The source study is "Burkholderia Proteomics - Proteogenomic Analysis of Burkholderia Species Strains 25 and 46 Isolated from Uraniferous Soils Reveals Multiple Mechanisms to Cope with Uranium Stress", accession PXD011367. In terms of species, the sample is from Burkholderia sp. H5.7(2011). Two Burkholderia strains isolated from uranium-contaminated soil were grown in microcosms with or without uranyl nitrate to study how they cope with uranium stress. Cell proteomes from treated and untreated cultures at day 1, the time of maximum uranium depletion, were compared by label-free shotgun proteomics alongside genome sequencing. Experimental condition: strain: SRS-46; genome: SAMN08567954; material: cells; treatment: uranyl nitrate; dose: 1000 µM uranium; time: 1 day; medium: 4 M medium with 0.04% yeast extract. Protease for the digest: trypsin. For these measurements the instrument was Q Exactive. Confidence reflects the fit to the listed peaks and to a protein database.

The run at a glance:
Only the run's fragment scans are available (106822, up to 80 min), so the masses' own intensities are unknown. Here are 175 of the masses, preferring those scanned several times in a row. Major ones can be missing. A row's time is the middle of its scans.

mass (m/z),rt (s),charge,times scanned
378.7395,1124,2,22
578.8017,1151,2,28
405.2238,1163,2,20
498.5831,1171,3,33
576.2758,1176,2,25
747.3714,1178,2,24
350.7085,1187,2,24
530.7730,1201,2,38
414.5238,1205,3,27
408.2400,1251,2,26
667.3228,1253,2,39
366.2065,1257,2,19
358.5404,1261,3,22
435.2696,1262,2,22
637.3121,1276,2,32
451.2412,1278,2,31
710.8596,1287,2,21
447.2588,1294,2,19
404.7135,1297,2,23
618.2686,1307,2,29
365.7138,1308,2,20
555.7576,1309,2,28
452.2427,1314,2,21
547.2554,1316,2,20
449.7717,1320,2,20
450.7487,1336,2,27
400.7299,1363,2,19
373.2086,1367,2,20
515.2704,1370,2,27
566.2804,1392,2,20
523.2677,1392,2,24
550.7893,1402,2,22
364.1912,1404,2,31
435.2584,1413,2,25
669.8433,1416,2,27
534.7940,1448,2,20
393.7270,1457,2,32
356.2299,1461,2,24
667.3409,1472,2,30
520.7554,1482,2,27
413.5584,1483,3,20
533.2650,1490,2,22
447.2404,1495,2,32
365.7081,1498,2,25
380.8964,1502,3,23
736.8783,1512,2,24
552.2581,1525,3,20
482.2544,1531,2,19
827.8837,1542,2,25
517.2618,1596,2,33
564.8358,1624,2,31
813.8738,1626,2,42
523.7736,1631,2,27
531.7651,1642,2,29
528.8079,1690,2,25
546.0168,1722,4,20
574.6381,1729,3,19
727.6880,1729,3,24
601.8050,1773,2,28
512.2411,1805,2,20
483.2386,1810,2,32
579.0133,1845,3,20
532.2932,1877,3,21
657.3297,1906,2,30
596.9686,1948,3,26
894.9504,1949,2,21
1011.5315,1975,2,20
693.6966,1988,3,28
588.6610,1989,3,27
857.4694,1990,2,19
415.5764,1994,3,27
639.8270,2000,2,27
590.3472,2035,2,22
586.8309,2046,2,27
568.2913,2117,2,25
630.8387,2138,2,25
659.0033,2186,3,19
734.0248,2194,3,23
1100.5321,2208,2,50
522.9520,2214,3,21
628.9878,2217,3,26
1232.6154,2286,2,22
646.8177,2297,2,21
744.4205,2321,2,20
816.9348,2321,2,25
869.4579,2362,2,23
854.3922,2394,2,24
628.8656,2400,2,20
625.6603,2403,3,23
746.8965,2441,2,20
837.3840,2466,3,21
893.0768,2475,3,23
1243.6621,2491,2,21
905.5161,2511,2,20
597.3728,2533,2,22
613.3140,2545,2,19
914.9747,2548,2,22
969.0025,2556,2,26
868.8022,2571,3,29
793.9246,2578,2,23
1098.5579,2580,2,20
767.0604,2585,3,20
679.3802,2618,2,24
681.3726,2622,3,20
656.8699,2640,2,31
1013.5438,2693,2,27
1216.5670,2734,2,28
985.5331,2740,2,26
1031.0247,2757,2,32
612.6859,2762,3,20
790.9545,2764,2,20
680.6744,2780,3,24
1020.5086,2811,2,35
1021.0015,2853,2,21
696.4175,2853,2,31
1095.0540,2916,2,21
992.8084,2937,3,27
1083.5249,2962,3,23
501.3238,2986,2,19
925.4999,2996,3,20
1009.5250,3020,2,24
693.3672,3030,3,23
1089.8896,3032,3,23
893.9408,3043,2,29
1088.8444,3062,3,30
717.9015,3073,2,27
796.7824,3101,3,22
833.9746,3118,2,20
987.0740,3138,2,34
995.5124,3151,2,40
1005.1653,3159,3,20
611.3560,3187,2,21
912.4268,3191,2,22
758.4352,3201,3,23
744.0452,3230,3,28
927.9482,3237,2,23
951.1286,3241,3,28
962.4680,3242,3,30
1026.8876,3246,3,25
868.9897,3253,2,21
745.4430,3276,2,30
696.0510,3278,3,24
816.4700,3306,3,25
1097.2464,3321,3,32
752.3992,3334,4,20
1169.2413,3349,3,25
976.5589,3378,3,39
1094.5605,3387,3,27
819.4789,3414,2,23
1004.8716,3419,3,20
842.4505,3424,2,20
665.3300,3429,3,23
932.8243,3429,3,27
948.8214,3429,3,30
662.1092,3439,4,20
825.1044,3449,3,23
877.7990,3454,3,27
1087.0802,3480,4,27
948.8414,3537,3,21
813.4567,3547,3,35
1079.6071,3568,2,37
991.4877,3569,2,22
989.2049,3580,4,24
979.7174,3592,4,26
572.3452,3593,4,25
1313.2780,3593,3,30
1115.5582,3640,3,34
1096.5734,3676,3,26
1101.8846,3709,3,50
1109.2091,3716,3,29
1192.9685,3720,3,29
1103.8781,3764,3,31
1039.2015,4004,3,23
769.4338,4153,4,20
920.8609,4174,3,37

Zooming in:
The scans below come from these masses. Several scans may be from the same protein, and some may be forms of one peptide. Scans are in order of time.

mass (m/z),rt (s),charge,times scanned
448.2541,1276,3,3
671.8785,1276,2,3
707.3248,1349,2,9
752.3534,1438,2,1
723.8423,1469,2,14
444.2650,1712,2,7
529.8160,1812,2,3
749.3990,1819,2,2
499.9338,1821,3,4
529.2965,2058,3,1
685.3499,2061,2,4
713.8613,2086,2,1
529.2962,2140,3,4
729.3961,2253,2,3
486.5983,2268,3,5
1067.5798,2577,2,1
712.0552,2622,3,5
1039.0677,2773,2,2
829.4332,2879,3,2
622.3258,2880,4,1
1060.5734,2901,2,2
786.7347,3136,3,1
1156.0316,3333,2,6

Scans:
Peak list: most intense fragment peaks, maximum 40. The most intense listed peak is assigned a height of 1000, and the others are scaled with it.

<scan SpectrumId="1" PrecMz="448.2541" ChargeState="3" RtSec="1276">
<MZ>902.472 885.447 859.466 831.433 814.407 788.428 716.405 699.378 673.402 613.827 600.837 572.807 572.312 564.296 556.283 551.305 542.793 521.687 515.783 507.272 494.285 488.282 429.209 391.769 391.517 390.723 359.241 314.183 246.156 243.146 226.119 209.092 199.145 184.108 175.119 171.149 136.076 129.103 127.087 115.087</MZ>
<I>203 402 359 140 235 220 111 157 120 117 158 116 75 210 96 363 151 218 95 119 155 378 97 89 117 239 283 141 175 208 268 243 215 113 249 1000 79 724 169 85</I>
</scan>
What each peak is: y1 +R 175.119, y2 +A 246.156, y3 +I 359.241, y4 +E 488.282, y6 +GK(+43.01) 716.405, y7 +D 831.433, y8 +A 902.472, y9++ +K 515.783, y10++ +N 572.807, b2 +VV 199.145, y6-NH3 699.378, y7-NH3 814.407, y8-NH3 885.447, y9-NH3++ 507.272, y10-NH3++ 564.296, y11-NH3++ 613.827, a2 171.149, internal NK 243.146, internal NKA 314.183, internal NKAD 429.209
Proposed peptide: VVNKADGK(+43.01)EIAR
Chance of being right: 35%
Lower-ranked matches: VVNKADGK(+43.01)ELAR (35%); (+43.01)-VVNKADGKEIAR (10%); VVNK(+43.01)ADGKEIAR (5%)

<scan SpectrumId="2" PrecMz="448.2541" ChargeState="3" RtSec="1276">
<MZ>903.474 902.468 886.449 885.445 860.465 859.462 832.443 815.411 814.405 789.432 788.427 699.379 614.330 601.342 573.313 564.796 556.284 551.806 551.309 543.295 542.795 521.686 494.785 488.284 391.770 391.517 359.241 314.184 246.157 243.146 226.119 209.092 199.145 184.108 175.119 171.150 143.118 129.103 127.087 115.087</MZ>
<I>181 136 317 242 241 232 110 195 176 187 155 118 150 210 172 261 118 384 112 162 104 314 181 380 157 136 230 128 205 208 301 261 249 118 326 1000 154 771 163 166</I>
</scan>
What each peak is: y1 +R 175.119, y2 +A 246.157, y3 +I 359.241, y4 +E 488.284, y8 902.468, b2 +VV 199.145, y6-NH3 699.379, y7-NH3 814.405, y8-NH3 885.445, a2 171.150, internal NKA 314.184
Proposed peptide: VVNKADGK(+43.01)EIAR
Chance of being right: 30%
Lower-ranked matches: VVNKADGK(+43.01)ELAR (30%); (+43.01)-VVNKADGKEIAR (15%); VVNK(+43.01)ADGKEIAR (5%)

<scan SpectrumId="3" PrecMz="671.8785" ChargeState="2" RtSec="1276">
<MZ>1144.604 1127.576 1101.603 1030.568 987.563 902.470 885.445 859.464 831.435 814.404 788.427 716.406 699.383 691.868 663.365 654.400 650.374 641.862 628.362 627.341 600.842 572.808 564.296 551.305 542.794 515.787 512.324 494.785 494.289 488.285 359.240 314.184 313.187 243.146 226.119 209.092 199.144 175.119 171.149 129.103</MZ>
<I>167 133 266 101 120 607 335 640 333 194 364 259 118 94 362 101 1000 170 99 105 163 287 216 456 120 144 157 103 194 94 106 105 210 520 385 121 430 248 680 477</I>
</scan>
What each peak is: y1 +R 175.119, y3 +IA 359.240, y4 +E 488.285, y6 +GK(+43.01) 716.406, y7 +D 831.435, y8 +A 902.470, y9 +K 1030.568, y9++ 515.787, y10 +N 1144.604, y10++ 572.808, b2 +VV 199.144, b3 +N 313.187, b5 +KA 512.324, b6 +D 627.341, y6-NH3 699.383, y7-NH3 814.404, y8-NH3 885.445, y10-NH3 1127.576, y10-NH3++ 564.296, a2 171.149, precursor-NH3++ 663.365, internal NK 243.146, internal NKA 314.184
Proposed peptide: VVNKADGK(+43.01)EIAR
Chance of being right: 40%
Lower-ranked matches: VVNKADGK(+43.01)ELAR (40%); something unlisted (20%)

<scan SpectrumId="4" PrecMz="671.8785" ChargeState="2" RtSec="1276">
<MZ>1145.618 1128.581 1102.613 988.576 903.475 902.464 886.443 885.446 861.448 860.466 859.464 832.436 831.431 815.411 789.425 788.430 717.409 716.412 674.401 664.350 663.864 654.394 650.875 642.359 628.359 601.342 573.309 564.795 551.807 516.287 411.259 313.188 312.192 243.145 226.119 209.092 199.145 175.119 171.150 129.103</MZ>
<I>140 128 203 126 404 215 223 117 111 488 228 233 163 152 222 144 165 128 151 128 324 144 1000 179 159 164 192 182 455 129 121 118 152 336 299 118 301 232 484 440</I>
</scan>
What each peak is: y1 +R 175.119, y6 716.412, y7 +D 831.431, y8 +A 902.464, b2 +VV 199.145, b3 +N 313.188, y5-NH3 642.359, y8-NH3 885.446, a2 171.150
Proposed peptide: VVNKADGK(+43.01)EIAR
Chance of being right: 45%
Lower-ranked matches: VVNKADGK(+43.01)ELAR (40%); something unlisted (15%)

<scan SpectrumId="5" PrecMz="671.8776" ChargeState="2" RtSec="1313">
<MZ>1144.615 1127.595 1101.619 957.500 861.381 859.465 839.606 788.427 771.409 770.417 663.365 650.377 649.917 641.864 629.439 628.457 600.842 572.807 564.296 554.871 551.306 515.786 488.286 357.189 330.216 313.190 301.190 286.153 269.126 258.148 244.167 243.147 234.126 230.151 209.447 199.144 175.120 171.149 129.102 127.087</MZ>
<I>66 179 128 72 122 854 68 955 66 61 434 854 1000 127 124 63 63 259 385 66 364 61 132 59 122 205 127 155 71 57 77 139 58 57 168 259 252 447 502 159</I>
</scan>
What each peak is: y1 +R 175.120, y4 +EIA 488.286, y7 +DGK 788.427, y8 +A 859.465, y9++ +K(+43.01) 515.786, y10 +N 1144.615, y10++ 572.807, b2 +VV 199.144, b3 +N 313.190, y7-H2O 770.417, y7-NH3 771.409, y10-NH3 1127.595, y10-NH3++ 564.296, a2 171.149, precursor-NH3++ 663.365, internal KE-CO 230.151, internal K(+43.01)A 243.147, internal KE 258.148, internal NK(+43.01) 286.153, internal NK(+43.01)A 357.189
Proposed peptide: VVNK(+43.01)ADGKEIAR
Chance of being right: 45%
Lower-ranked matches: VVNK(+43.01)ADGKELAR (45%)

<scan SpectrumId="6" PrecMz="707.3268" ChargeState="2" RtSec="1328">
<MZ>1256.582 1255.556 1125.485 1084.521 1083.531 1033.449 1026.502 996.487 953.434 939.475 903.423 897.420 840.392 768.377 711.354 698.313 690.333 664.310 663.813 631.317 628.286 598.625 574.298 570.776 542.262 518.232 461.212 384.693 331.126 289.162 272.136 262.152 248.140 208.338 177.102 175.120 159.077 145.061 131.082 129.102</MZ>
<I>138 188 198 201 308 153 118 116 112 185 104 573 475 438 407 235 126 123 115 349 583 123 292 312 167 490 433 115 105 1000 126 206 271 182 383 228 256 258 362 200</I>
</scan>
What each peak is: y1 +R 175.120, y2 +N 289.162, y4 +GD 461.212, y5 +L 574.298, y6 +H(+57.02) 768.377, y6++ 384.693, y7 +E 897.420, y8 +V 996.487, y9 +S 1083.531, y9++ 542.262, y10++ +G 570.776, y11 +D 1255.556, y11++ 628.286, y12++ +A 663.813, b2 +SA 159.077, b4 +DG 331.126, b9 953.434, b11 +GD 1125.485, y2-NH3 272.136, a2 131.082, precursor-H2O++ 698.313, internal GS 145.061, y12++ iso1 664.310
Proposed peptide: SADGSVEH(+57.02)LGDNR
Chance of being right: 55%
Lower-ranked matches: SADGSVEHLGD(+57.02)NR (20%); SAD(+57.02)GSVEHLGDNR (10%); something unlisted (15%)

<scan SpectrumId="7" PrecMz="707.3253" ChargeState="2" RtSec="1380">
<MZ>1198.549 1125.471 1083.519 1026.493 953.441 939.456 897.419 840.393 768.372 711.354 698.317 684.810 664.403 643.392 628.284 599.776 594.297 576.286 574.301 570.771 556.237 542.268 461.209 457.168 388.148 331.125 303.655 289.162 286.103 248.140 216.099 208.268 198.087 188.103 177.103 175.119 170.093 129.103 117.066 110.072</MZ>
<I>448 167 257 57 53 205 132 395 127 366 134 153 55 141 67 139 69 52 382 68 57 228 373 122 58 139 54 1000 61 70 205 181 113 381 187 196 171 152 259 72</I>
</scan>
What each peak is: y1 +R 175.119, y2 +N 289.162, y4 +GD 461.209, y5 +L 574.301, y6 +H 711.354, y7 +E 840.393, y8 +V 939.456, y9 +S 1026.493, y10 +G 1083.519, y10++ 542.268, y11 +D 1198.549, y11++ 599.776, b2 +(+57.02)-SA 216.099, b3 +D 331.125, b4 +G 388.148, b9 953.441, b11 +GD 1125.471, b2-H2O 198.087, b5-H2O 457.168, b6-H2O 556.237, a1 117.066, a2 188.103, precursor-H2O++ 698.317, immonium H 110.072
Proposed peptide: (+57.02)-SADGSVEHLGDNR
Chance of being right: 60%
Lower-ranked matches: something unlisted (40%)

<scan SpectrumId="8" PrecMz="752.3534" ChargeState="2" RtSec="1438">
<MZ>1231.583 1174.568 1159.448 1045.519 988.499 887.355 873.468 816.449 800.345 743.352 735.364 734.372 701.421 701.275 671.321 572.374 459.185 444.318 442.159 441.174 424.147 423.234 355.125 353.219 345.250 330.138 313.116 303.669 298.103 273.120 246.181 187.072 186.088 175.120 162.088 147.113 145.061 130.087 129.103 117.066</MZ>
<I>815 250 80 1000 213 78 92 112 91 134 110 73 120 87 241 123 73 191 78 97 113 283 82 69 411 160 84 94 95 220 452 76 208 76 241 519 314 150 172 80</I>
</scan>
What each peak is: y1 +K 147.113, y2 +V 246.181, y3 +V 345.250, y4 +V 444.318, y5 +Q 572.374, y6 +E 701.421, y7 +D 816.449, y8 +D(+57.02) 988.499, y9 +G 1045.519, y10 +E 1174.568, y11 +G 1231.583, b2 +SG 145.061, b3 +Q 273.120, b4 +G 330.138, b5 +E 459.185, b11 1159.448, y1-H2O 129.103, y1-NH3 130.087, y12-H2O++ 671.321, b4-NH3 313.116, b5-H2O 441.174, b5-NH3 442.159, a2 117.066, precursor-H2O++ 743.352, internal GQ 186.088, internal GE 187.072
Proposed peptide: SGQGEGD(+57.02)DEQVVVK
Chance of being right: 40%
Lower-ranked matches: SGQGEGDD(+57.02)EQVVVK (35%); something unlisted (25%)

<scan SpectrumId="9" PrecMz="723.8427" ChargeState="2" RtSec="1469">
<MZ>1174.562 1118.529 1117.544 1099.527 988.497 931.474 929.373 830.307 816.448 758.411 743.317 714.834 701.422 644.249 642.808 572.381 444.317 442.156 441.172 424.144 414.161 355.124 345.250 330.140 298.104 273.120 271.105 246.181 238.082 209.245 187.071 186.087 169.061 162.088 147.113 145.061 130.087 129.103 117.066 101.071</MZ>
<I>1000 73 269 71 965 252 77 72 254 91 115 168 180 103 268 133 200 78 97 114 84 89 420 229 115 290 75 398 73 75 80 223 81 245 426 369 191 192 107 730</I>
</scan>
What each peak is: y1 +K 147.113, y2 +V 246.181, y3 +V 345.250, y4 +V 444.317, y5 +Q 572.381, y6 +E 701.422, y7 +D 816.448, y8 +D 931.474, y9 +G 988.497, y10 +E 1117.544, y11 +G 1174.562, b2 +SG 145.061, b3 +Q 273.120, b4 +G 330.140, y1-H2O 129.103, y1-NH3 130.087, y10-H2O 1099.527, y12-H2O++ 642.808, b5-H2O 441.172, b5-NH3 442.156, a2 117.066, precursor-H2O++ 714.834, internal GE-H2O 169.061, internal GQ 186.087, internal GE 187.071, immonium Q 101.071
Proposed peptide: SGQGEGDDEQVVVK
Chance of being right: 99%

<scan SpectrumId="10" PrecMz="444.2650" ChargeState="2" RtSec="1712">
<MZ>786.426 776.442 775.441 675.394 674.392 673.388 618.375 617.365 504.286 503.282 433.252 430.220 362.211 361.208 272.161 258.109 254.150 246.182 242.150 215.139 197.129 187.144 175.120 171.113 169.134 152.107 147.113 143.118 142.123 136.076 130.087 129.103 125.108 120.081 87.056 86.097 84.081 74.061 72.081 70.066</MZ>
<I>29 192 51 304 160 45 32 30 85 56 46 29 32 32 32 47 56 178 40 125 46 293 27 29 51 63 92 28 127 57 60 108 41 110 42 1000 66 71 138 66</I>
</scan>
What each peak is: y1 +K 147.113, y2 +V 246.182, y3 +D 361.208, y5 +AA 503.282, y7 +GL 673.388, b2 +LT 215.139, b3 +G 272.161, y1-H2O 129.103, y1-NH3 130.087, b2-H2O 197.129, b3-H2O 254.150, a2 187.144, internal GL-CO 143.118, internal GL 171.113, internal GLA 242.150, internal AAD 258.109, immonium V 72.081, immonium T 74.061, immonium K-NH3 84.081, immonium L/I 86.097
Proposed peptide: LTGLAADVK
Chance of being right: 99%

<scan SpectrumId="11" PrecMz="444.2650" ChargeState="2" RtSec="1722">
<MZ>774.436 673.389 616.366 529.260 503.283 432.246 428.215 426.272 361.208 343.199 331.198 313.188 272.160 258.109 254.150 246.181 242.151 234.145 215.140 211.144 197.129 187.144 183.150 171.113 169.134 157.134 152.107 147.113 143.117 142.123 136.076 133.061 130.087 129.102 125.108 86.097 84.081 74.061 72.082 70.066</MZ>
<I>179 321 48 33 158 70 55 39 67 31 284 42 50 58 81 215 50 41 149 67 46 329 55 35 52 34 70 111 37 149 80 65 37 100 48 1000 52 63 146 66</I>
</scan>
The same precursor as scan 10 and at about the same time. Shared peaks include scan 10's b2, b3, y1, y2, y3, y5 and y7.
What each peak is: y1 +K 147.113, y2 +V 246.181, y3 +D 361.208, y4 +A 432.246, y5 +A 503.283, y6 +L 616.366, y7 +G 673.389, y8 +T 774.436, b2 +LT 215.140, b3 +G 272.160, y1-H2O 129.102, y1-NH3 130.087, y3-H2O 343.199, b2-H2O 197.129, b3-H2O 254.150, a2 187.144, internal GL-CO 143.117, internal GL 171.113, internal GLA 242.151, internal AAD 258.109, internal GLAA 313.188, immonium V 72.082, immonium T 74.061, immonium K-NH3 84.081, immonium L/I 86.097
Proposed peptide: LTGLAADVK
Chance of being right: 99%

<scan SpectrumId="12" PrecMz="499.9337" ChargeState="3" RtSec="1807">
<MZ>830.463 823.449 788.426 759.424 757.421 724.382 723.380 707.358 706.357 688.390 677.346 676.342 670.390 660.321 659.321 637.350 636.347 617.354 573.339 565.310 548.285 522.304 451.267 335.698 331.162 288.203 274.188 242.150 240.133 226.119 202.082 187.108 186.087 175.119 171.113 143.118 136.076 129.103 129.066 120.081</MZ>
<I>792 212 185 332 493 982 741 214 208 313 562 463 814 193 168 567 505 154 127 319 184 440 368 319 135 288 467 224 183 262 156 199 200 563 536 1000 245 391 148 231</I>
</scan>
What each peak is: y1 +R 175.119, y2 +I 288.203, y3 +Y 451.267, y4 +A 522.304, y5 +N 636.347, y6 +S 723.380, b5 548.285, b6 +Q 676.342, y6-NH3 706.357, b2-NH3 240.133, b6-NH3 659.321, immonium F 120.081, immonium Y 136.076
Proposed peptide: KQSFGQVSNAYIR
Chance of being right: 99%
Probable co-eluting peptide: AVAAAVEELK, 2+, precursor 500.79. Ions: b2 171.113, b3 242.150, y5 617.354, y6 688.390, y7 759.424, y8 830.463

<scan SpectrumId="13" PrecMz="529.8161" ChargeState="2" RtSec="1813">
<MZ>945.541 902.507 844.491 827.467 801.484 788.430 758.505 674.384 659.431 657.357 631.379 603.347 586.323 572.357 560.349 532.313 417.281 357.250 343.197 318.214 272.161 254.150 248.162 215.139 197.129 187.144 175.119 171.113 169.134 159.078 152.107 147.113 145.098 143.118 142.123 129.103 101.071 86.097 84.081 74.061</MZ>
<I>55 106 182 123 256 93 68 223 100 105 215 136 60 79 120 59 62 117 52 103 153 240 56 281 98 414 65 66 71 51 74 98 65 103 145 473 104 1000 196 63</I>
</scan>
Against scan 10, this peptide measures about 171.10 Da heavier. Recurring here: that scan's b2, b3 and y1. Shifted by that mass: scan 10's y2 to 417.281 (y3 here), y3 to 532.313 (y4 here), y5 to 674.384 (y6 here), y7 to 844.491 (y8 here).
What each peak is: y1 +K 147.113, y2 +K(+43.01) 318.214, y3 +V 417.281, y4 +D 532.313, y5 +A 603.347, y6 +A 674.384, y8 +GL 844.491, y9 +T 945.541, b2 +LT 215.139, b3 +G 272.161, y1-H2O 129.103, y5-NH3 586.323, y6-NH3 657.357, y8-NH3 827.467, b2-H2O 197.129, b3-H2O 254.150, a2 187.144, internal GL-CO 143.118, internal TG 159.078, internal GL 171.113, internal TGLA 343.197, immonium T 74.061, immonium K-NH3 84.081, immonium L/I 86.097
Proposed peptide: LTGLAADVK(+43.01)K
Chance of being right: 90%

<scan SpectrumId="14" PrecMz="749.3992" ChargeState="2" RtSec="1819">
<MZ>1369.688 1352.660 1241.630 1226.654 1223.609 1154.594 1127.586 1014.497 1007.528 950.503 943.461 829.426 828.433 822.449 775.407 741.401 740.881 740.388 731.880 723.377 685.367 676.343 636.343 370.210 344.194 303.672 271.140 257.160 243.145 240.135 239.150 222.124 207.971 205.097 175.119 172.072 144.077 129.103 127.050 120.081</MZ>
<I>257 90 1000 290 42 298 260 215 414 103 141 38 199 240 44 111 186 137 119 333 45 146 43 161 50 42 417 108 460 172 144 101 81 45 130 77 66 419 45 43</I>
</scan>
Same neutral mass as scan 12, at another charge and at about the same time. The peaks in common include that scan's b6, y1, y5 and y6.
What each peak is: y1 +R 175.119, y5 636.343, y6 +S 723.377, y7 +V 822.449, y8 +Q 950.503, y9 +G 1007.528, y10 +F 1154.594, y11 +S 1241.630, y12 +Q 1369.688, b2 +KQ 257.160, b3 +S 344.194, b6 +FGQ 676.343, b7 +V 775.407, y11-H2O 1223.609, y12-NH3 1352.660, b2-H2O 239.150, b2-NH3 240.135, precursor-H2O++ 740.388, precursor-NH3++ 740.881, internal FG 205.097, immonium F 120.081
Proposed peptide: KQSFGQVSNAYIR
Chance of being right: 99%

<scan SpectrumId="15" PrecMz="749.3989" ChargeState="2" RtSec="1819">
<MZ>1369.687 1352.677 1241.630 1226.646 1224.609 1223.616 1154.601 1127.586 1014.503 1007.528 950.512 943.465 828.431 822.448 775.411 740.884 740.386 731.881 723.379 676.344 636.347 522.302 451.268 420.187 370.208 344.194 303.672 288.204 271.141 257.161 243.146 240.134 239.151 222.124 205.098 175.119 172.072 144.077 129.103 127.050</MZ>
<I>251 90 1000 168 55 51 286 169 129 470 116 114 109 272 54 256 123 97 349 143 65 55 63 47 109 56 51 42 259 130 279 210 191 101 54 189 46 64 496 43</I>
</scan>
Same precursor as scan 14 and at about the same time. The peaks in common include scan 14's y5, y6, y7, y8, y9, y10, y11 and y12.
What each peak is: y1 +R 175.119, y2 +I 288.204, y3 +Y 451.268, y4 +A 522.302, y5 +N 636.347, y6 +S 723.379, y7 +V 822.448, y8 +Q 950.512, y9 +G 1007.528, y10 +F 1154.601, y11 +S 1241.630, y12 +Q 1369.687, b2 +KQ 257.161, b3 +S 344.194, b6 +FGQ 676.344, b7 +V 775.411, y11-H2O 1223.616, y11-NH3 1224.609, b2-H2O 239.151, b2-NH3 240.134, precursor-H2O++ 740.386, precursor-NH3++ 740.884, internal FG 205.098, internal QSFG 420.187
Proposed peptide: KQSFGQVSNAYIR
Chance of being right: 99%

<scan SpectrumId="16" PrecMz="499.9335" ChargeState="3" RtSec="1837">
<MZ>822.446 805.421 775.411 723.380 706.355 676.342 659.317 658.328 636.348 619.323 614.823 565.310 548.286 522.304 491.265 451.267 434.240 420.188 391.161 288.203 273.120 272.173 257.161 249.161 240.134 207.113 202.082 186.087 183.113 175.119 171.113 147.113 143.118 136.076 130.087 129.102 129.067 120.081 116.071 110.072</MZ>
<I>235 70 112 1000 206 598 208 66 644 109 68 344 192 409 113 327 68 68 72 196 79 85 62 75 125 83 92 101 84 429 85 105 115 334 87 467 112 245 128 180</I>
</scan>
The same precursor as scan 12 and at about the same time. Recurring here: that scan's b5, b6, y1, y2, y3, y4, y5 and y6.
What each peak is: y1 +R 175.119, y2 +I 288.203, y3 +Y 451.267, y4 +A 522.304, y5 +N 636.348, y6 +S 723.380, y7 +V 822.446, b2 +KQ 257.161, b4 +SF 491.265, b5 +G 548.286, b6 +Q 676.342, b7 +V 775.411, y3-NH3 434.240, y5-NH3 619.323, y6-NH3 706.355, y7-NH3 805.421, b2-NH3 240.134, b2-H2O++ 120.081, b6-H2O 658.328, b6-NH3 659.317, internal GQ 186.087, internal SN 202.082, internal SNA 273.120, internal QSFG 420.188, immonium Y 136.076
Proposed peptide: KQSFGQVSNAYIR
Chance of being right: 99%

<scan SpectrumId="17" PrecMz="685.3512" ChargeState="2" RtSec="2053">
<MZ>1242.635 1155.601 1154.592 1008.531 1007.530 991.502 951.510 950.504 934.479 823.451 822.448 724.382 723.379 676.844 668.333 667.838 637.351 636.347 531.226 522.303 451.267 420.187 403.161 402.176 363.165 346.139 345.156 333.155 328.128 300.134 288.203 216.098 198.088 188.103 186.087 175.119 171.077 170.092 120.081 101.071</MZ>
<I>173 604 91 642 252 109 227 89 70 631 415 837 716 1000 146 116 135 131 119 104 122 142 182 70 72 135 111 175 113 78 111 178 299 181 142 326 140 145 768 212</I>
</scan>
Against scan 16, this peptide measures about 128.09 Da lighter. Recurring here: scan 16's y1, y2, y3, y4, y5, y6 and y7. Moved by the same mass: scan 16's b4 to 363.165 (b3 here), b5 to 420.187 (b4 here).
What each peak is: y1 +R 175.119, y2 +I 288.203, y3 +Y 451.267, y4 +A 522.303, y5 +N 636.347, y6 +S 723.379, y7 +V 822.448, y8 +Q 950.504, y9 +G 1007.530, y10 +F 1154.592, b2 +QS 216.098, b3 +F 363.165, b4 +G 420.187, b2-H2O 198.088, b3-H2O 345.156, b3-NH3 346.139, b4-H2O 402.176, b4-NH3 403.161, b5-NH3 531.226, a1 101.071, a2 188.103, internal GQ 186.087, internal FGQ 333.155, immonium F 120.081
Proposed peptide: QSFGQVSNAYIR
Chance of being right: 99%

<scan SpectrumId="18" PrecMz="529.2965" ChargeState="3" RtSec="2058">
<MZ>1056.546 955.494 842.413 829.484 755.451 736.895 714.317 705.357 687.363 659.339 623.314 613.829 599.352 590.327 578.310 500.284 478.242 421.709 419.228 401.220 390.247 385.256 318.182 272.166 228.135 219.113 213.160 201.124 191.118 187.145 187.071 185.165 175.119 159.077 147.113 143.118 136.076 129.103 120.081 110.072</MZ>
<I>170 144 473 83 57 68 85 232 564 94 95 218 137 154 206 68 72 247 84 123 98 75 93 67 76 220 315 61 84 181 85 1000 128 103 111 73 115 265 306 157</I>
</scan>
What each peak is: y1 +K 147.113, y3 +SR 390.247, y5 +AE 590.327, y6 +D 705.357, y7 +H 842.413, y7++ 421.709, y8 +I 955.494, y9 +T 1056.546, y10++ +V 578.310, y11++ +A 613.829, y12++ +F 687.363, y13++ +V 736.895, b2 +LV 213.160, y1-H2O 129.103, a2 185.165, internal DA-CO 159.077, internal DA 187.071, internal FA-CO 191.118, internal VT 201.124, internal FA 219.113, internal VFA 318.182, internal FAVT 419.228, immonium H 110.072, immonium F 120.081
Proposed peptide: LVFAVTIHDAESRK
Chance of being right: 99%

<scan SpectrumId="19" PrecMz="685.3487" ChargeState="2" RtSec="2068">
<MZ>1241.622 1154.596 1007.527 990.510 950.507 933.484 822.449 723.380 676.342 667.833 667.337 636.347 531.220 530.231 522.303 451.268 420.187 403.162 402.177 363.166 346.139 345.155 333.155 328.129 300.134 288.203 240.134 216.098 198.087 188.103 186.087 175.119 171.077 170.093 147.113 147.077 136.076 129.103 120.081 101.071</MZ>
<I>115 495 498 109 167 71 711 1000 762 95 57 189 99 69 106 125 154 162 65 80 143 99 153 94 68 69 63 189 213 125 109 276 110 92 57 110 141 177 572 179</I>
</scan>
Same precursor as scan 17 and at about the same time. Shared peaks include scan 17's y3, y4, y5, y6, y7, y8, y9 and y10.
What each peak is: y1 +R 175.119, y2 +I 288.203, y3 +Y 451.268, y4 +A 522.303, y5 +N 636.347, y6 +S 723.380, y7 +V 822.449, y8 +Q 950.507, y9 +G 1007.527, y10 +F 1154.596, y11 +S 1241.622, b2 +QS 216.098, b3 +F 363.166, b4 +G 420.187, y8-NH3 933.484, y9-NH3 990.510, b2-H2O 198.087, b3-H2O 345.155, b3-NH3 346.139, b4-H2O 402.177, b4-NH3 403.162, b5-H2O 530.231, b5-NH3 531.220, a1 101.071, a2 188.103, precursor-H2O++ 676.342, internal GQ 186.087, internal FGQ 333.155, immonium F 120.081, immonium Y 136.076
Proposed peptide: QSFGQVSNAYIR
Chance of being right: 99%

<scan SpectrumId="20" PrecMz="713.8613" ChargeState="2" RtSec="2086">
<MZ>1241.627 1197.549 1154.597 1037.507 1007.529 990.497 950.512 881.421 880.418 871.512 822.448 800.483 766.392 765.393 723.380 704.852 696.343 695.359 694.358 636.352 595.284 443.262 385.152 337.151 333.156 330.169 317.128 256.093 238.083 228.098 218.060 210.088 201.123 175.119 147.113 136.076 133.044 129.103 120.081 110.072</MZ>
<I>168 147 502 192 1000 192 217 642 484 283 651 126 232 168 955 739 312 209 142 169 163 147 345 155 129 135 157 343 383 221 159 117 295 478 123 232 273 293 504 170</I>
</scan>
Relative to scan 17, the neutral mass is about 57.02 Da heavier. Recurring here: scan 17's y1, y5, y6, y7, y8, y9 and y10.
What each peak is: y1 +R 175.119, y5 636.352, y6 +S 723.380, y7 +V 822.448, y8 +Q 950.512, y9 +G 1007.529, y10 +F 1154.597, y11 +S 1241.627, y9-NH3 990.497, b2-NH3 256.093, precursor-H2O++ 704.852, internal FGQ 333.156, immonium F 120.081, immonium Y 136.076
Proposed peptide: (+57.02)-QSFGQVSNAYIR
Chance of being right: 85%
Lower-ranked matches: something unlisted (15%)

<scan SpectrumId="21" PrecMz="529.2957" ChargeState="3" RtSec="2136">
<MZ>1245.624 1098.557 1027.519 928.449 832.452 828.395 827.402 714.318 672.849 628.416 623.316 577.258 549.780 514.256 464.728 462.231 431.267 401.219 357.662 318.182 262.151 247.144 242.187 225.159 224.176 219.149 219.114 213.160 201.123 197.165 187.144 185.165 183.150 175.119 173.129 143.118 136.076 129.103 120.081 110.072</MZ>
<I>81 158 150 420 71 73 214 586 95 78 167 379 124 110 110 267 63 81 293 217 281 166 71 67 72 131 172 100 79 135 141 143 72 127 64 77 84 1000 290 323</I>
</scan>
What each peak is: y1 +R 175.119, y2 +S 262.151, y4 +AE 462.231, y5 +D 577.258, y6 +H 714.318, y6++ 357.662, y7 +I 827.402, y8 +T 928.449, y8++ 464.728, y9 +V 1027.519, y10 +A 1098.557, y10++ 549.780, y11 +F 1245.624, y11++ 623.316, y12++ +V 672.849, b2 +KL 242.187, b2-H2O 224.176, b2-NH3 225.159, internal VT-CO 173.129, internal LV-CO 185.165, internal VT 201.123, internal LV 213.160, internal FA 219.114, internal VF-CO 219.149, internal VF 247.144, internal VFA 318.182, internal LVFA 431.267, immonium H 110.072, immonium F 120.081
Proposed peptide: KLVFAVTIHDAESR
Chance of being right: 99%

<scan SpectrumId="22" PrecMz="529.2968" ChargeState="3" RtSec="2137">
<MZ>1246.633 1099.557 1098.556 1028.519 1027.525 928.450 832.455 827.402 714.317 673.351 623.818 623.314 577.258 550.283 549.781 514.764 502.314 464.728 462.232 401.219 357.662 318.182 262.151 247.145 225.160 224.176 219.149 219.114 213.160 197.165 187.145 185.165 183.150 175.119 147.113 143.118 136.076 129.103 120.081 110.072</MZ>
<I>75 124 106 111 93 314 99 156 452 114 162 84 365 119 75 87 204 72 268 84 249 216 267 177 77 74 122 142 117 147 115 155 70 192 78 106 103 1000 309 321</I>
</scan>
Same precursor as scan 21 and at about the same time. The peaks in common include scan 21's y6++, y7, y8, y8++, y9, y10, y10++ and y11++.
What each peak is: y1 +R 175.119, y2 +S 262.151, y4 +AE 462.232, y5 +D 577.258, y6 +H 714.317, y6++ 357.662, y7 +I 827.402, y8 +T 928.450, y8++ 464.728, y9 +V 1027.525, y10 +A 1098.556, y10++ 549.781, y11++ +F 623.314, b2-H2O 224.176, b2-NH3 225.160, internal LV-CO 185.165, internal LV 213.160, internal FA 219.114, internal VF-CO 219.149, internal VF 247.145, internal VFA 318.182, immonium H 110.072, immonium F 120.081, y10 iso1 1099.557
Proposed peptide: KLVFAVTIHDAESR
Chance of being right: 99%

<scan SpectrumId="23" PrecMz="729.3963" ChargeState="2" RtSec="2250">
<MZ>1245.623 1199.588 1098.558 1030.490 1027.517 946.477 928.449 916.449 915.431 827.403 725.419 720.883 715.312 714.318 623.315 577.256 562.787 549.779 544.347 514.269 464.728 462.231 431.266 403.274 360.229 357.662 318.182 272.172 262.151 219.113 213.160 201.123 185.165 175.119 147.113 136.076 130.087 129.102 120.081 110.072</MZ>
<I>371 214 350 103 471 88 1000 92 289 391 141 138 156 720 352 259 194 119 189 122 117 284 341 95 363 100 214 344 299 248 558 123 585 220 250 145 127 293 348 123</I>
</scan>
Relative to scan 21, the neutral mass is about 128.09 Da lighter. Shared peaks include scan 21's y7, y8, y8++, y9, y10, y10++, y11 and y11++.
What each peak is: y1 +R 175.119, y2 +S 262.151, y4 +AE 462.231, y5 +D 577.256, y6 +H 714.318, y6++ 357.662, y7 +I 827.403, y8 +T 928.449, y8++ 464.728, y9 +V 1027.517, y10 +A 1098.558, y10++ 549.779, y11 +F 1245.623, y11++ 623.315, b2 +LV 213.160, b3 +F 360.229, b4 +A 431.266, a2 185.165, a4 403.274, precursor-NH3++ 720.883, internal VT 201.123, internal FA 219.113, internal VFA 318.182, immonium H 110.072, immonium F 120.081
Proposed peptide: LVFAVTIHDAESR
Chance of being right: 99%

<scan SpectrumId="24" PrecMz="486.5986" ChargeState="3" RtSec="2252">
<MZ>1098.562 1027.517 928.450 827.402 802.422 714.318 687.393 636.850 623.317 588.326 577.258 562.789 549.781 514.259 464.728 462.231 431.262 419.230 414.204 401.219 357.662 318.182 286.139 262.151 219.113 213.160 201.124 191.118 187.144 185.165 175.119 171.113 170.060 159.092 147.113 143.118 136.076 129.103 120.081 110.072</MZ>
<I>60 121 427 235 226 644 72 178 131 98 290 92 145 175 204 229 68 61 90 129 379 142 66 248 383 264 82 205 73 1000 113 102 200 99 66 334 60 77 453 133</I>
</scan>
Same neutral mass as scan 23, in a different charge state and at about the same time. Recurring here: scan 23's y6++, y7, y8, y8++, y9, y10, y10++ and y11++.
What each peak is: y1 +R 175.119, y2 +S 262.151, y4 +AE 462.231, y5 +D 577.258, y6 +H 714.318, y6++ 357.662, y7 +I 827.402, y7++ 414.204, y8 +T 928.450, y8++ 464.728, y9 +V 1027.517, y9++ 514.259, y10 +A 1098.562, y10++ 549.781, y11++ +F 623.317, b2 +LV 213.160, b4 +FA 431.262, a2 185.165, internal AV-CO 143.118, internal AV 171.113, internal FA-CO 191.118, internal VT 201.124, internal FA 219.113, internal VFA 318.182, internal FAVT 419.230, immonium H 110.072, immonium F 120.081
Proposed peptide: LVFAVTIHDAESR
Chance of being right: 99%

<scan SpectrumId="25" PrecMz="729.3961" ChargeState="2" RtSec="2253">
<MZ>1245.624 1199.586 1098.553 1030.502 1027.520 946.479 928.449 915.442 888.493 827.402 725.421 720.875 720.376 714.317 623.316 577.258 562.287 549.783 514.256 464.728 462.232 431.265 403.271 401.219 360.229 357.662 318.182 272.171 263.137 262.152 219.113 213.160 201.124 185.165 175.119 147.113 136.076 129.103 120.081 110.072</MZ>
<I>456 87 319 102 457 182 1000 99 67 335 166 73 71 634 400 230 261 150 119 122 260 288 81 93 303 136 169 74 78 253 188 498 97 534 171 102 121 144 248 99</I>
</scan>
The same precursor as scan 23 and at about the same time. Shared peaks include that scan's y7, y8, y8++, y9, y10, y10++, y11 and y11++.
What each peak is: y1 +R 175.119, y2 +S 262.152, y4 +AE 462.232, y5 +D 577.258, y6 +H 714.317, y6++ 357.662, y7 +I 827.402, y8 +T 928.449, y8++ 464.728, y9 +V 1027.520, y10 +A 1098.553, y10++ 549.783, y11 +F 1245.624, y11++ 623.316, b2 +LV 213.160, b3 +F 360.229, b4 +A 431.265, a2 185.165, a4 403.271, precursor-NH3++ 720.875, internal VT 201.124, internal FA 219.113, internal VFA 318.182, immonium H 110.072, immonium F 120.081
Proposed peptide: LVFAVTIHDAESR
Chance of being right: 99%

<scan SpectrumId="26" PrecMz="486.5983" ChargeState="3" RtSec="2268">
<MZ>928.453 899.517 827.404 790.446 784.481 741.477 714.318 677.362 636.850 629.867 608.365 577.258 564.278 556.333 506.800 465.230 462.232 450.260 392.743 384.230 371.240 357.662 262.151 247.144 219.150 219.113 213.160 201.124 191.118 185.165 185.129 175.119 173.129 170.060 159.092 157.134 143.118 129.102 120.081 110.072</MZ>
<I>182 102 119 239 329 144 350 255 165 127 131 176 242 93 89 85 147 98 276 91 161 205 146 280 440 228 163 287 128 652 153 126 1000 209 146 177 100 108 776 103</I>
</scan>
The same precursor as scan 24 and at about the same time. Shared peaks include that scan's y1, y2, y4, y5, y6, y6++, y7 and y8.
What each peak is: y1 +R 175.119, y2 +S 262.151, y4 +AE 462.232, y5 +D 577.258, y6 +H 714.318, y6++ 357.662, y7 +I 827.404, y8 +T 928.453, b2 +LV 213.160, a2 185.165, immonium H 110.072, immonium F 120.081
Proposed peptide: LVFAVTIHDAESR
Chance of being right: 99%

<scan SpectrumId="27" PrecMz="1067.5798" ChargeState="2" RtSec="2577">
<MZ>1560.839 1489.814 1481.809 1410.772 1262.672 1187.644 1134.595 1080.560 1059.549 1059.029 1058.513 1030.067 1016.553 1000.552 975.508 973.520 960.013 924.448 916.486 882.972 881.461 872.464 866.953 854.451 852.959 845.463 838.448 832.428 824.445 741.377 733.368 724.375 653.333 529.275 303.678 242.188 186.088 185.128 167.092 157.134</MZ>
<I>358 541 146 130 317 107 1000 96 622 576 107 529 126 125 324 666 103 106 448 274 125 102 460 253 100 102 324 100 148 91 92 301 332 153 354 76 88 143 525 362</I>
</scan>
What each peak is: y6 653.333, y7 +A 724.375, y9 +AE 924.448, y11 +PL 1134.595, y12 +K 1262.672, y15 +GGL 1489.814, y16 +A 1560.839, y17++ +F 854.451, y18++ +G 882.972, y20++ +GQ 975.508, b2 +AI 185.128, b10 872.464, b11 +K 1000.552, b15 1410.772, b16 +A 1481.809, b17++ +H(+57.02) 838.448, b18++ +G 866.953, b19++ +V 916.486, b20++ +N 973.520, b21++ +I 1030.067, y17-H2O++ 845.463, b9-H2O 741.377, a2 157.134, internal GQ 186.088, internal LK 242.188
Proposed peptide: AIGQGFAGGLKPLAEAH(+57.02)GVNIG
Chance of being right: 90%

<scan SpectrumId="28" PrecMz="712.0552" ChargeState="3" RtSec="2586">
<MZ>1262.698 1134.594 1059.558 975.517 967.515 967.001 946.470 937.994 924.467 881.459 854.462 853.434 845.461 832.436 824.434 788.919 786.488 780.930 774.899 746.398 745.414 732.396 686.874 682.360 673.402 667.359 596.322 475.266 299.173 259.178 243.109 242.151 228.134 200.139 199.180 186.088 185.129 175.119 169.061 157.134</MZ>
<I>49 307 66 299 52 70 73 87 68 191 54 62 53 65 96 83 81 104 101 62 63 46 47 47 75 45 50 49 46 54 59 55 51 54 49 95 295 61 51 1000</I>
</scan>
What each peak is: y6 596.322, y7 +A 667.359, y9 +AE(+57.02) 924.467, y11 +PL 1134.594, y12 +K 1262.698, y15++ +GGL 745.414, y16++ +A 780.930, y17++ +F 854.462, y20++ +GQG 975.517, b2 +AI 185.129, b3 +G 242.151, y17-H2O++ 845.461, y19-H2O++ 937.994, y20-NH3++ 967.001, a2 157.134, internal GQ 186.088, internal NI-CO 200.139, internal NI 228.134, internal GQG 243.109, internal IGQ 299.173
Proposed peptide: AIGQGFAGGLKPLAE(+57.02)AHGVNIG
Chance of being right: 35%
Lower-ranked matches: something unlisted (65%)

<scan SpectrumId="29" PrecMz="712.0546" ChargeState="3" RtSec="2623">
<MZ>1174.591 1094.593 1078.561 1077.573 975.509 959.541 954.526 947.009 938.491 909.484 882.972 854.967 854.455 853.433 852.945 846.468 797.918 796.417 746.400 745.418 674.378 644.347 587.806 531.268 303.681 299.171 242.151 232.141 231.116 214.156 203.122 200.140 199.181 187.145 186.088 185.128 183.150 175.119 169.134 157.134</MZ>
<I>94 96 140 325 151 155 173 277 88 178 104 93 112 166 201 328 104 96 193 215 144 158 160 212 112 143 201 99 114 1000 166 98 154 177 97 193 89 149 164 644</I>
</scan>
What each peak is: y11 1077.573, y15++ 745.418, y17++ +FA 854.455, y18++ +G 882.972, y19++ +Q 947.009, y20++ +G 975.509, b2 +AI 185.128, b3 +G 242.151, y19-NH3++ 938.491, a2 157.134, a3 214.156, internal GQ 186.088, internal IGQ 299.171
Proposed peptide: AIGQGFAGGLK(+57.02)PLAEAHGVNIG
Chance of being right: 25%
Lower-ranked matches: AIGQGFAGGLKPLAEAH(+57.02)GVNIG (5%); something unlisted (70%)

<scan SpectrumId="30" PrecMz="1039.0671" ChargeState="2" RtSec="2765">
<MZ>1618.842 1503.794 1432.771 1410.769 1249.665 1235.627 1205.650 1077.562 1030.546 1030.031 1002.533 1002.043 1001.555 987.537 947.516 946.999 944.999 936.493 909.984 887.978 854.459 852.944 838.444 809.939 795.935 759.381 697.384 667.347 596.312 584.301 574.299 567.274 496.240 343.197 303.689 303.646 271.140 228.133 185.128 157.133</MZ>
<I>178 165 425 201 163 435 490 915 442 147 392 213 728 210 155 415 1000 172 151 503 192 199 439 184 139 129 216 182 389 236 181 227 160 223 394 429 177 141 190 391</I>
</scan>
Against scan 27, the neutral mass is about 57.03 Da lighter. Recurring here: scan 27's b2 and b15. Moved by the same mass, divided by the ion's charge: scan 27's b17++ to 809.939, b18++ to 838.444, b19++ to 887.978, b20++ to 944.999, b21++ to 1001.555.
What each peak is: y6 596.312, y7 +A 667.347, y11 1077.562, y12 +K 1205.650, y15 +GGL 1432.771, y18++ +GFA 854.459, y20++ +GQ 946.999, b2 +AI 185.128, b6 574.299, b9 +AGG 759.381, b15 1410.769, b17 +AH 1618.842, b17++ 809.939, b18++ +G 838.444, b19++ +V 887.978, b20++ +N 944.999, b21++ +I 1001.555, y19-NH3++ 909.984, b20-NH3++ 936.493, a2 157.133, precursor-NH3++ 1030.546, internal NI 228.133, internal GVN 271.140
Proposed peptide: AIGQGFAGGLKPLAEAHGVNIG
Chance of being right: 99%

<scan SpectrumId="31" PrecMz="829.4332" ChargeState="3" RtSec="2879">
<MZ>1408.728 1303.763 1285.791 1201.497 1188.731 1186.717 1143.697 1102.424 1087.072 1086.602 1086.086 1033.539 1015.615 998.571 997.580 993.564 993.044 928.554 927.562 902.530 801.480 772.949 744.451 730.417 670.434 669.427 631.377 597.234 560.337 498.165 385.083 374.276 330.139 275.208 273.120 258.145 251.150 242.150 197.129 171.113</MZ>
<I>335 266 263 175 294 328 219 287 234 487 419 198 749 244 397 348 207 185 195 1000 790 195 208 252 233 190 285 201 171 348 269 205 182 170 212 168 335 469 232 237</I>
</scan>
Compared with scan 9, the neutral mass is about 1039.61 Da heavier. The peaks in common include that scan's b3 and b4. Moved by the same mass: that scan's y1 to 1186.717 (y11 here), y2 to 1285.791 (y12 here).
What each peak is: y2 +KK 275.208, y3 +V 374.276, y5 +AD 560.337, y6 +A 631.377, y7 +L 744.451, y8 +G 801.480, y9 +T 902.530, y10 +L 1015.615, y11 +K(+43.01) 1186.717, y12 +V 1285.791, b3 +SGQ 273.120, b4 +G 330.139, b11 1102.424, b12 +V 1201.497, y10-NH3 998.571, internal GL 171.113, internal GLA 242.150
Proposed peptide: SGQGEGDDEQVVVK(+43.01)LTGLAADVKK
Chance of being right: 90%

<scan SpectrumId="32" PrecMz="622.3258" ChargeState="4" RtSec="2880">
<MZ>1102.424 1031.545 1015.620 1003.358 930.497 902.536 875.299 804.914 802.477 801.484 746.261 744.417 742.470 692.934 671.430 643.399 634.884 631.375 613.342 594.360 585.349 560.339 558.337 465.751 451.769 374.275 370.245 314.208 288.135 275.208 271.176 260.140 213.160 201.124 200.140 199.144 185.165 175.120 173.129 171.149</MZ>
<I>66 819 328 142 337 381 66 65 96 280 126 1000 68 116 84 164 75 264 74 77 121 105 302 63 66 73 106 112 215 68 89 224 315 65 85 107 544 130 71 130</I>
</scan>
The same neutral mass as scan 31, in a different charge state and at about the same time. Shared peaks include scan 31's b11, y2, y3, y5, y6, y8, y9 and y10.
What each peak is: y2 +KK 275.208, y3 +V 374.275, y5 +AD 560.339, y6 +A 631.375, y8 +GL 801.484, y9 +T 902.536, y9++ 451.769, y10 +L 1015.620, y12++ +VK(+43.01) 643.399, y13++ +V 692.934, y14++ +V 742.470, b8 746.261, b9 +E 875.299, b10 +Q 1003.358, b11 +V 1102.424, y11-NH3++ 585.349, y12-NH3++ 634.884, internal VVK(+43.01) 370.245
Proposed peptide: SGQGEGDDEQVVVK(+43.01)LTGLAADVKK
Chance of being right: 90%

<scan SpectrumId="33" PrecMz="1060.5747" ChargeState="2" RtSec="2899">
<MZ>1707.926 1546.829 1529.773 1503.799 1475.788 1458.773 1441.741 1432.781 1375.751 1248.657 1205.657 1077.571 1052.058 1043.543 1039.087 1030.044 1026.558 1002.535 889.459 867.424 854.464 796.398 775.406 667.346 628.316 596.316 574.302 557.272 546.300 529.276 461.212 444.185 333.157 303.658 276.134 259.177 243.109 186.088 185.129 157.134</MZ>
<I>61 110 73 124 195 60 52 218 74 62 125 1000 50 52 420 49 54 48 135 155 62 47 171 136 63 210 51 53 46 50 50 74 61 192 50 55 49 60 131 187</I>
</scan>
What each peak is: y6 596.316, y7 +A 667.346, y8 +E 796.398, y9 +A 867.424, y11 +PL 1077.571, y12 +K(+43.01) 1248.657, y15 +GGL 1475.788, y16 +A 1546.829, b2 +AI 185.129, b6 574.302, b11 1043.543, y15-NH3 1458.773, b6-NH3 557.272, b7-NH3 628.316, b10-H2O 854.464, a2 157.134, a6 546.300, precursor-NH3++ 1052.058, internal GQ 186.088, internal GQG 243.109, internal GFA 276.134, internal QGF 333.157
Proposed peptide: AIGQGFAGGLK(+43.01)PLAEAHGVNIG
Chance of being right: 40%
Lower-ranked matches: something unlisted (60%)

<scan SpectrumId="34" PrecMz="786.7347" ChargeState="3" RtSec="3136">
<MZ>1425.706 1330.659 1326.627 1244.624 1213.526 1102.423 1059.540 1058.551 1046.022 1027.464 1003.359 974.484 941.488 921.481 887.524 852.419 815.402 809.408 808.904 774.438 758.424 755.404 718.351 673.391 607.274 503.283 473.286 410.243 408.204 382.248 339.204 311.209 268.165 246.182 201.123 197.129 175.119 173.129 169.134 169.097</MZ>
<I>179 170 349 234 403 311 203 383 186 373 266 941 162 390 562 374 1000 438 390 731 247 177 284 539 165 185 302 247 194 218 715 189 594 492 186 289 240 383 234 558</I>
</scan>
What each peak is: y2 +VK 246.182, y5 +AAD 503.283, y7 +GL 673.391, y8 +T 774.438, y9 +L 887.524, b10 1003.359, b11 +V 1102.423
Proposed peptide: SGQGEGDDEQVVVK(+43.01)LTGLAADVK
Chance of being right: 40%
Lower-ranked matches: something unlisted (60%)

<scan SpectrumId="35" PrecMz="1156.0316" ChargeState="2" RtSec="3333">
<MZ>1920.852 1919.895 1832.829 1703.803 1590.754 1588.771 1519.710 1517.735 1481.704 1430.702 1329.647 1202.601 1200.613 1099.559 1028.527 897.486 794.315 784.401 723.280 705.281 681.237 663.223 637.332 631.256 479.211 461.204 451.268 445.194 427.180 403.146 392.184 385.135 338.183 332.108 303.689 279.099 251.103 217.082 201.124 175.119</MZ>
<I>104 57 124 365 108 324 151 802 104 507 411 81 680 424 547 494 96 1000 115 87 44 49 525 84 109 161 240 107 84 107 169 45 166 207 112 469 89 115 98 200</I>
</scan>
What each peak is: y1 +R 175.119, y2 +Y 338.183, y3 +L 451.268, y5 +GE 637.332, y6 +F 784.401, y7 +I 897.486, y8 +M 1028.527, y9 +A 1099.559, y10 +T 1200.613, y11 +E 1329.647, y12 +T 1430.702, y13 +S 1517.735, y14 +A 1588.771, y15 +D 1703.803, y16 +E 1832.829, b2 +YD 279.099, b3 +L 392.184, b4 +S 479.211, b6 +ED 723.280, b7 +A 794.315, b4-H2O 461.204, b6-H2O 705.281, a2 251.103, internal LS 201.124, internal SE 217.082, internal SED 332.108, internal SEDA 403.146, internal DLSE 445.194
Proposed peptide: YDLSEDASTETAMIFGELYR
Chance of being right: 99%

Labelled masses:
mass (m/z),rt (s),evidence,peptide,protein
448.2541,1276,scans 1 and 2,VVNKADGK(+43.01)EIAR (site uncertain),Chemical-damaging agent resistance protein C (A0A1B4PX00)
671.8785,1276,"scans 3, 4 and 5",VVNK(+43.01)ADGKEIAR (I or L uncertain),Chemical-damaging agent resistance protein C (A0A1B4PX00)
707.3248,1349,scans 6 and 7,(+57.02)-SADGSVEHLGDNR (uncertain),"Chemical-damaging agent resistance protein C (A0A1B4PX00), if the peptide is right"
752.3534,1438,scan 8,SGQGEGD(+57.02)DEQVVVK (only a guess),"Chemical-damaging agent resistance protein C (A0A1B4PX00), if the peptide is right"
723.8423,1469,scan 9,SGQGEGDDEQVVVK,Chemical-damaging agent resistance protein C (A0A1B4PX00)
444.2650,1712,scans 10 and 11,LTGLAADVK,Chemical-damaging agent resistance protein C (A0A1B4PX00)
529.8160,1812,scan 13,LTGLAADVK(+43.01)K,Chemical-damaging agent resistance protein C (A0A1B4PX00)
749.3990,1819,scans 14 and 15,KQSFGQVSNAYIR,Chemical-damaging agent resistance protein C (A0A1B4PX00)
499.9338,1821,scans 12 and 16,KQSFGQVSNAYIR,Chemical-damaging agent resistance protein C (A0A1B4PX00)
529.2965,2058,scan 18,LVFAVTIHDAESRK,Chemical-damaging agent resistance protein C (A0A1B4PX00)
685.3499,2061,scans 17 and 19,QSFGQVSNAYIR,Chemical-damaging agent resistance protein C (A0A1B4PX00)
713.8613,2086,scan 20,(+57.02)-QSFGQVSNAYIR,Chemical-damaging agent resistance protein C (A0A1B4PX00)
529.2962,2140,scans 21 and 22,KLVFAVTIHDAESR,Chemical-damaging agent resistance protein C (A0A1B4PX00)
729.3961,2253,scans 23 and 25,LVFAVTIHDAESR,Chemical-damaging agent resistance protein C (A0A1B4PX00)
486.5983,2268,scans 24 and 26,LVFAVTIHDAESR,Chemical-damaging agent resistance protein C (A0A1B4PX00)
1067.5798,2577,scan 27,AIGQGFAGGLKPLAEAH(+57.02)GVNIG,Chemical-damaging agent resistance protein C (A0A1B4PX00)
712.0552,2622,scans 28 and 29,AIGQGFAGGLKPLAE(+57.02)AHGVNIG (only a guess),"Chemical-damaging agent resistance protein C (A0A1B4PX00), if the peptide is right"
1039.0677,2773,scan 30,AIGQGFAGGLKPLAEAHGVNIG,Chemical-damaging agent resistance protein C (A0A1B4PX00)
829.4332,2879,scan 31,SGQGEGDDEQVVVK(+43.01)LTGLAADVKK,Chemical-damaging agent resistance protein C (A0A1B4PX00)
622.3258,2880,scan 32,SGQGEGDDEQVVVK(+43.01)LTGLAADVKK,Chemical-damaging agent resistance protein C (A0A1B4PX00)
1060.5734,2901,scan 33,AIGQGFAGGLK(+43.01)PLAEAHGVNIG (only a guess),"Chemical-damaging agent resistance protein C (A0A1B4PX00), if the peptide is right"
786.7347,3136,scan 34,SGQGEGDDEQVVVK(+43.01)LTGLAADVK (only a guess),"Chemical-damaging agent resistance protein C (A0A1B4PX00), if the peptide is right"
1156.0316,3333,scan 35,YDLSEDASTETAMIFGELYR,Chemical-damaging agent resistance protein C (A0A1B4PX00)

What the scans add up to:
- Scans 1, 2, 3, 4, 5, 6, 9, 10, 11, 12, 13, 14, 15, 16, 17, 18, 19, 20, 21, 22, 23, 24, 25, 26, 27, 30, 31, 32 and 35: 13 peptides of Chemical-damaging agent resistance protein C (WT26_20705, A0A1B4PX00, Burkholderia cepacia). These scans cover residues 68-162 and 171-192 of its 192 residues. Scans 7, 8, 28, 29, 33 and 34 may belong here too.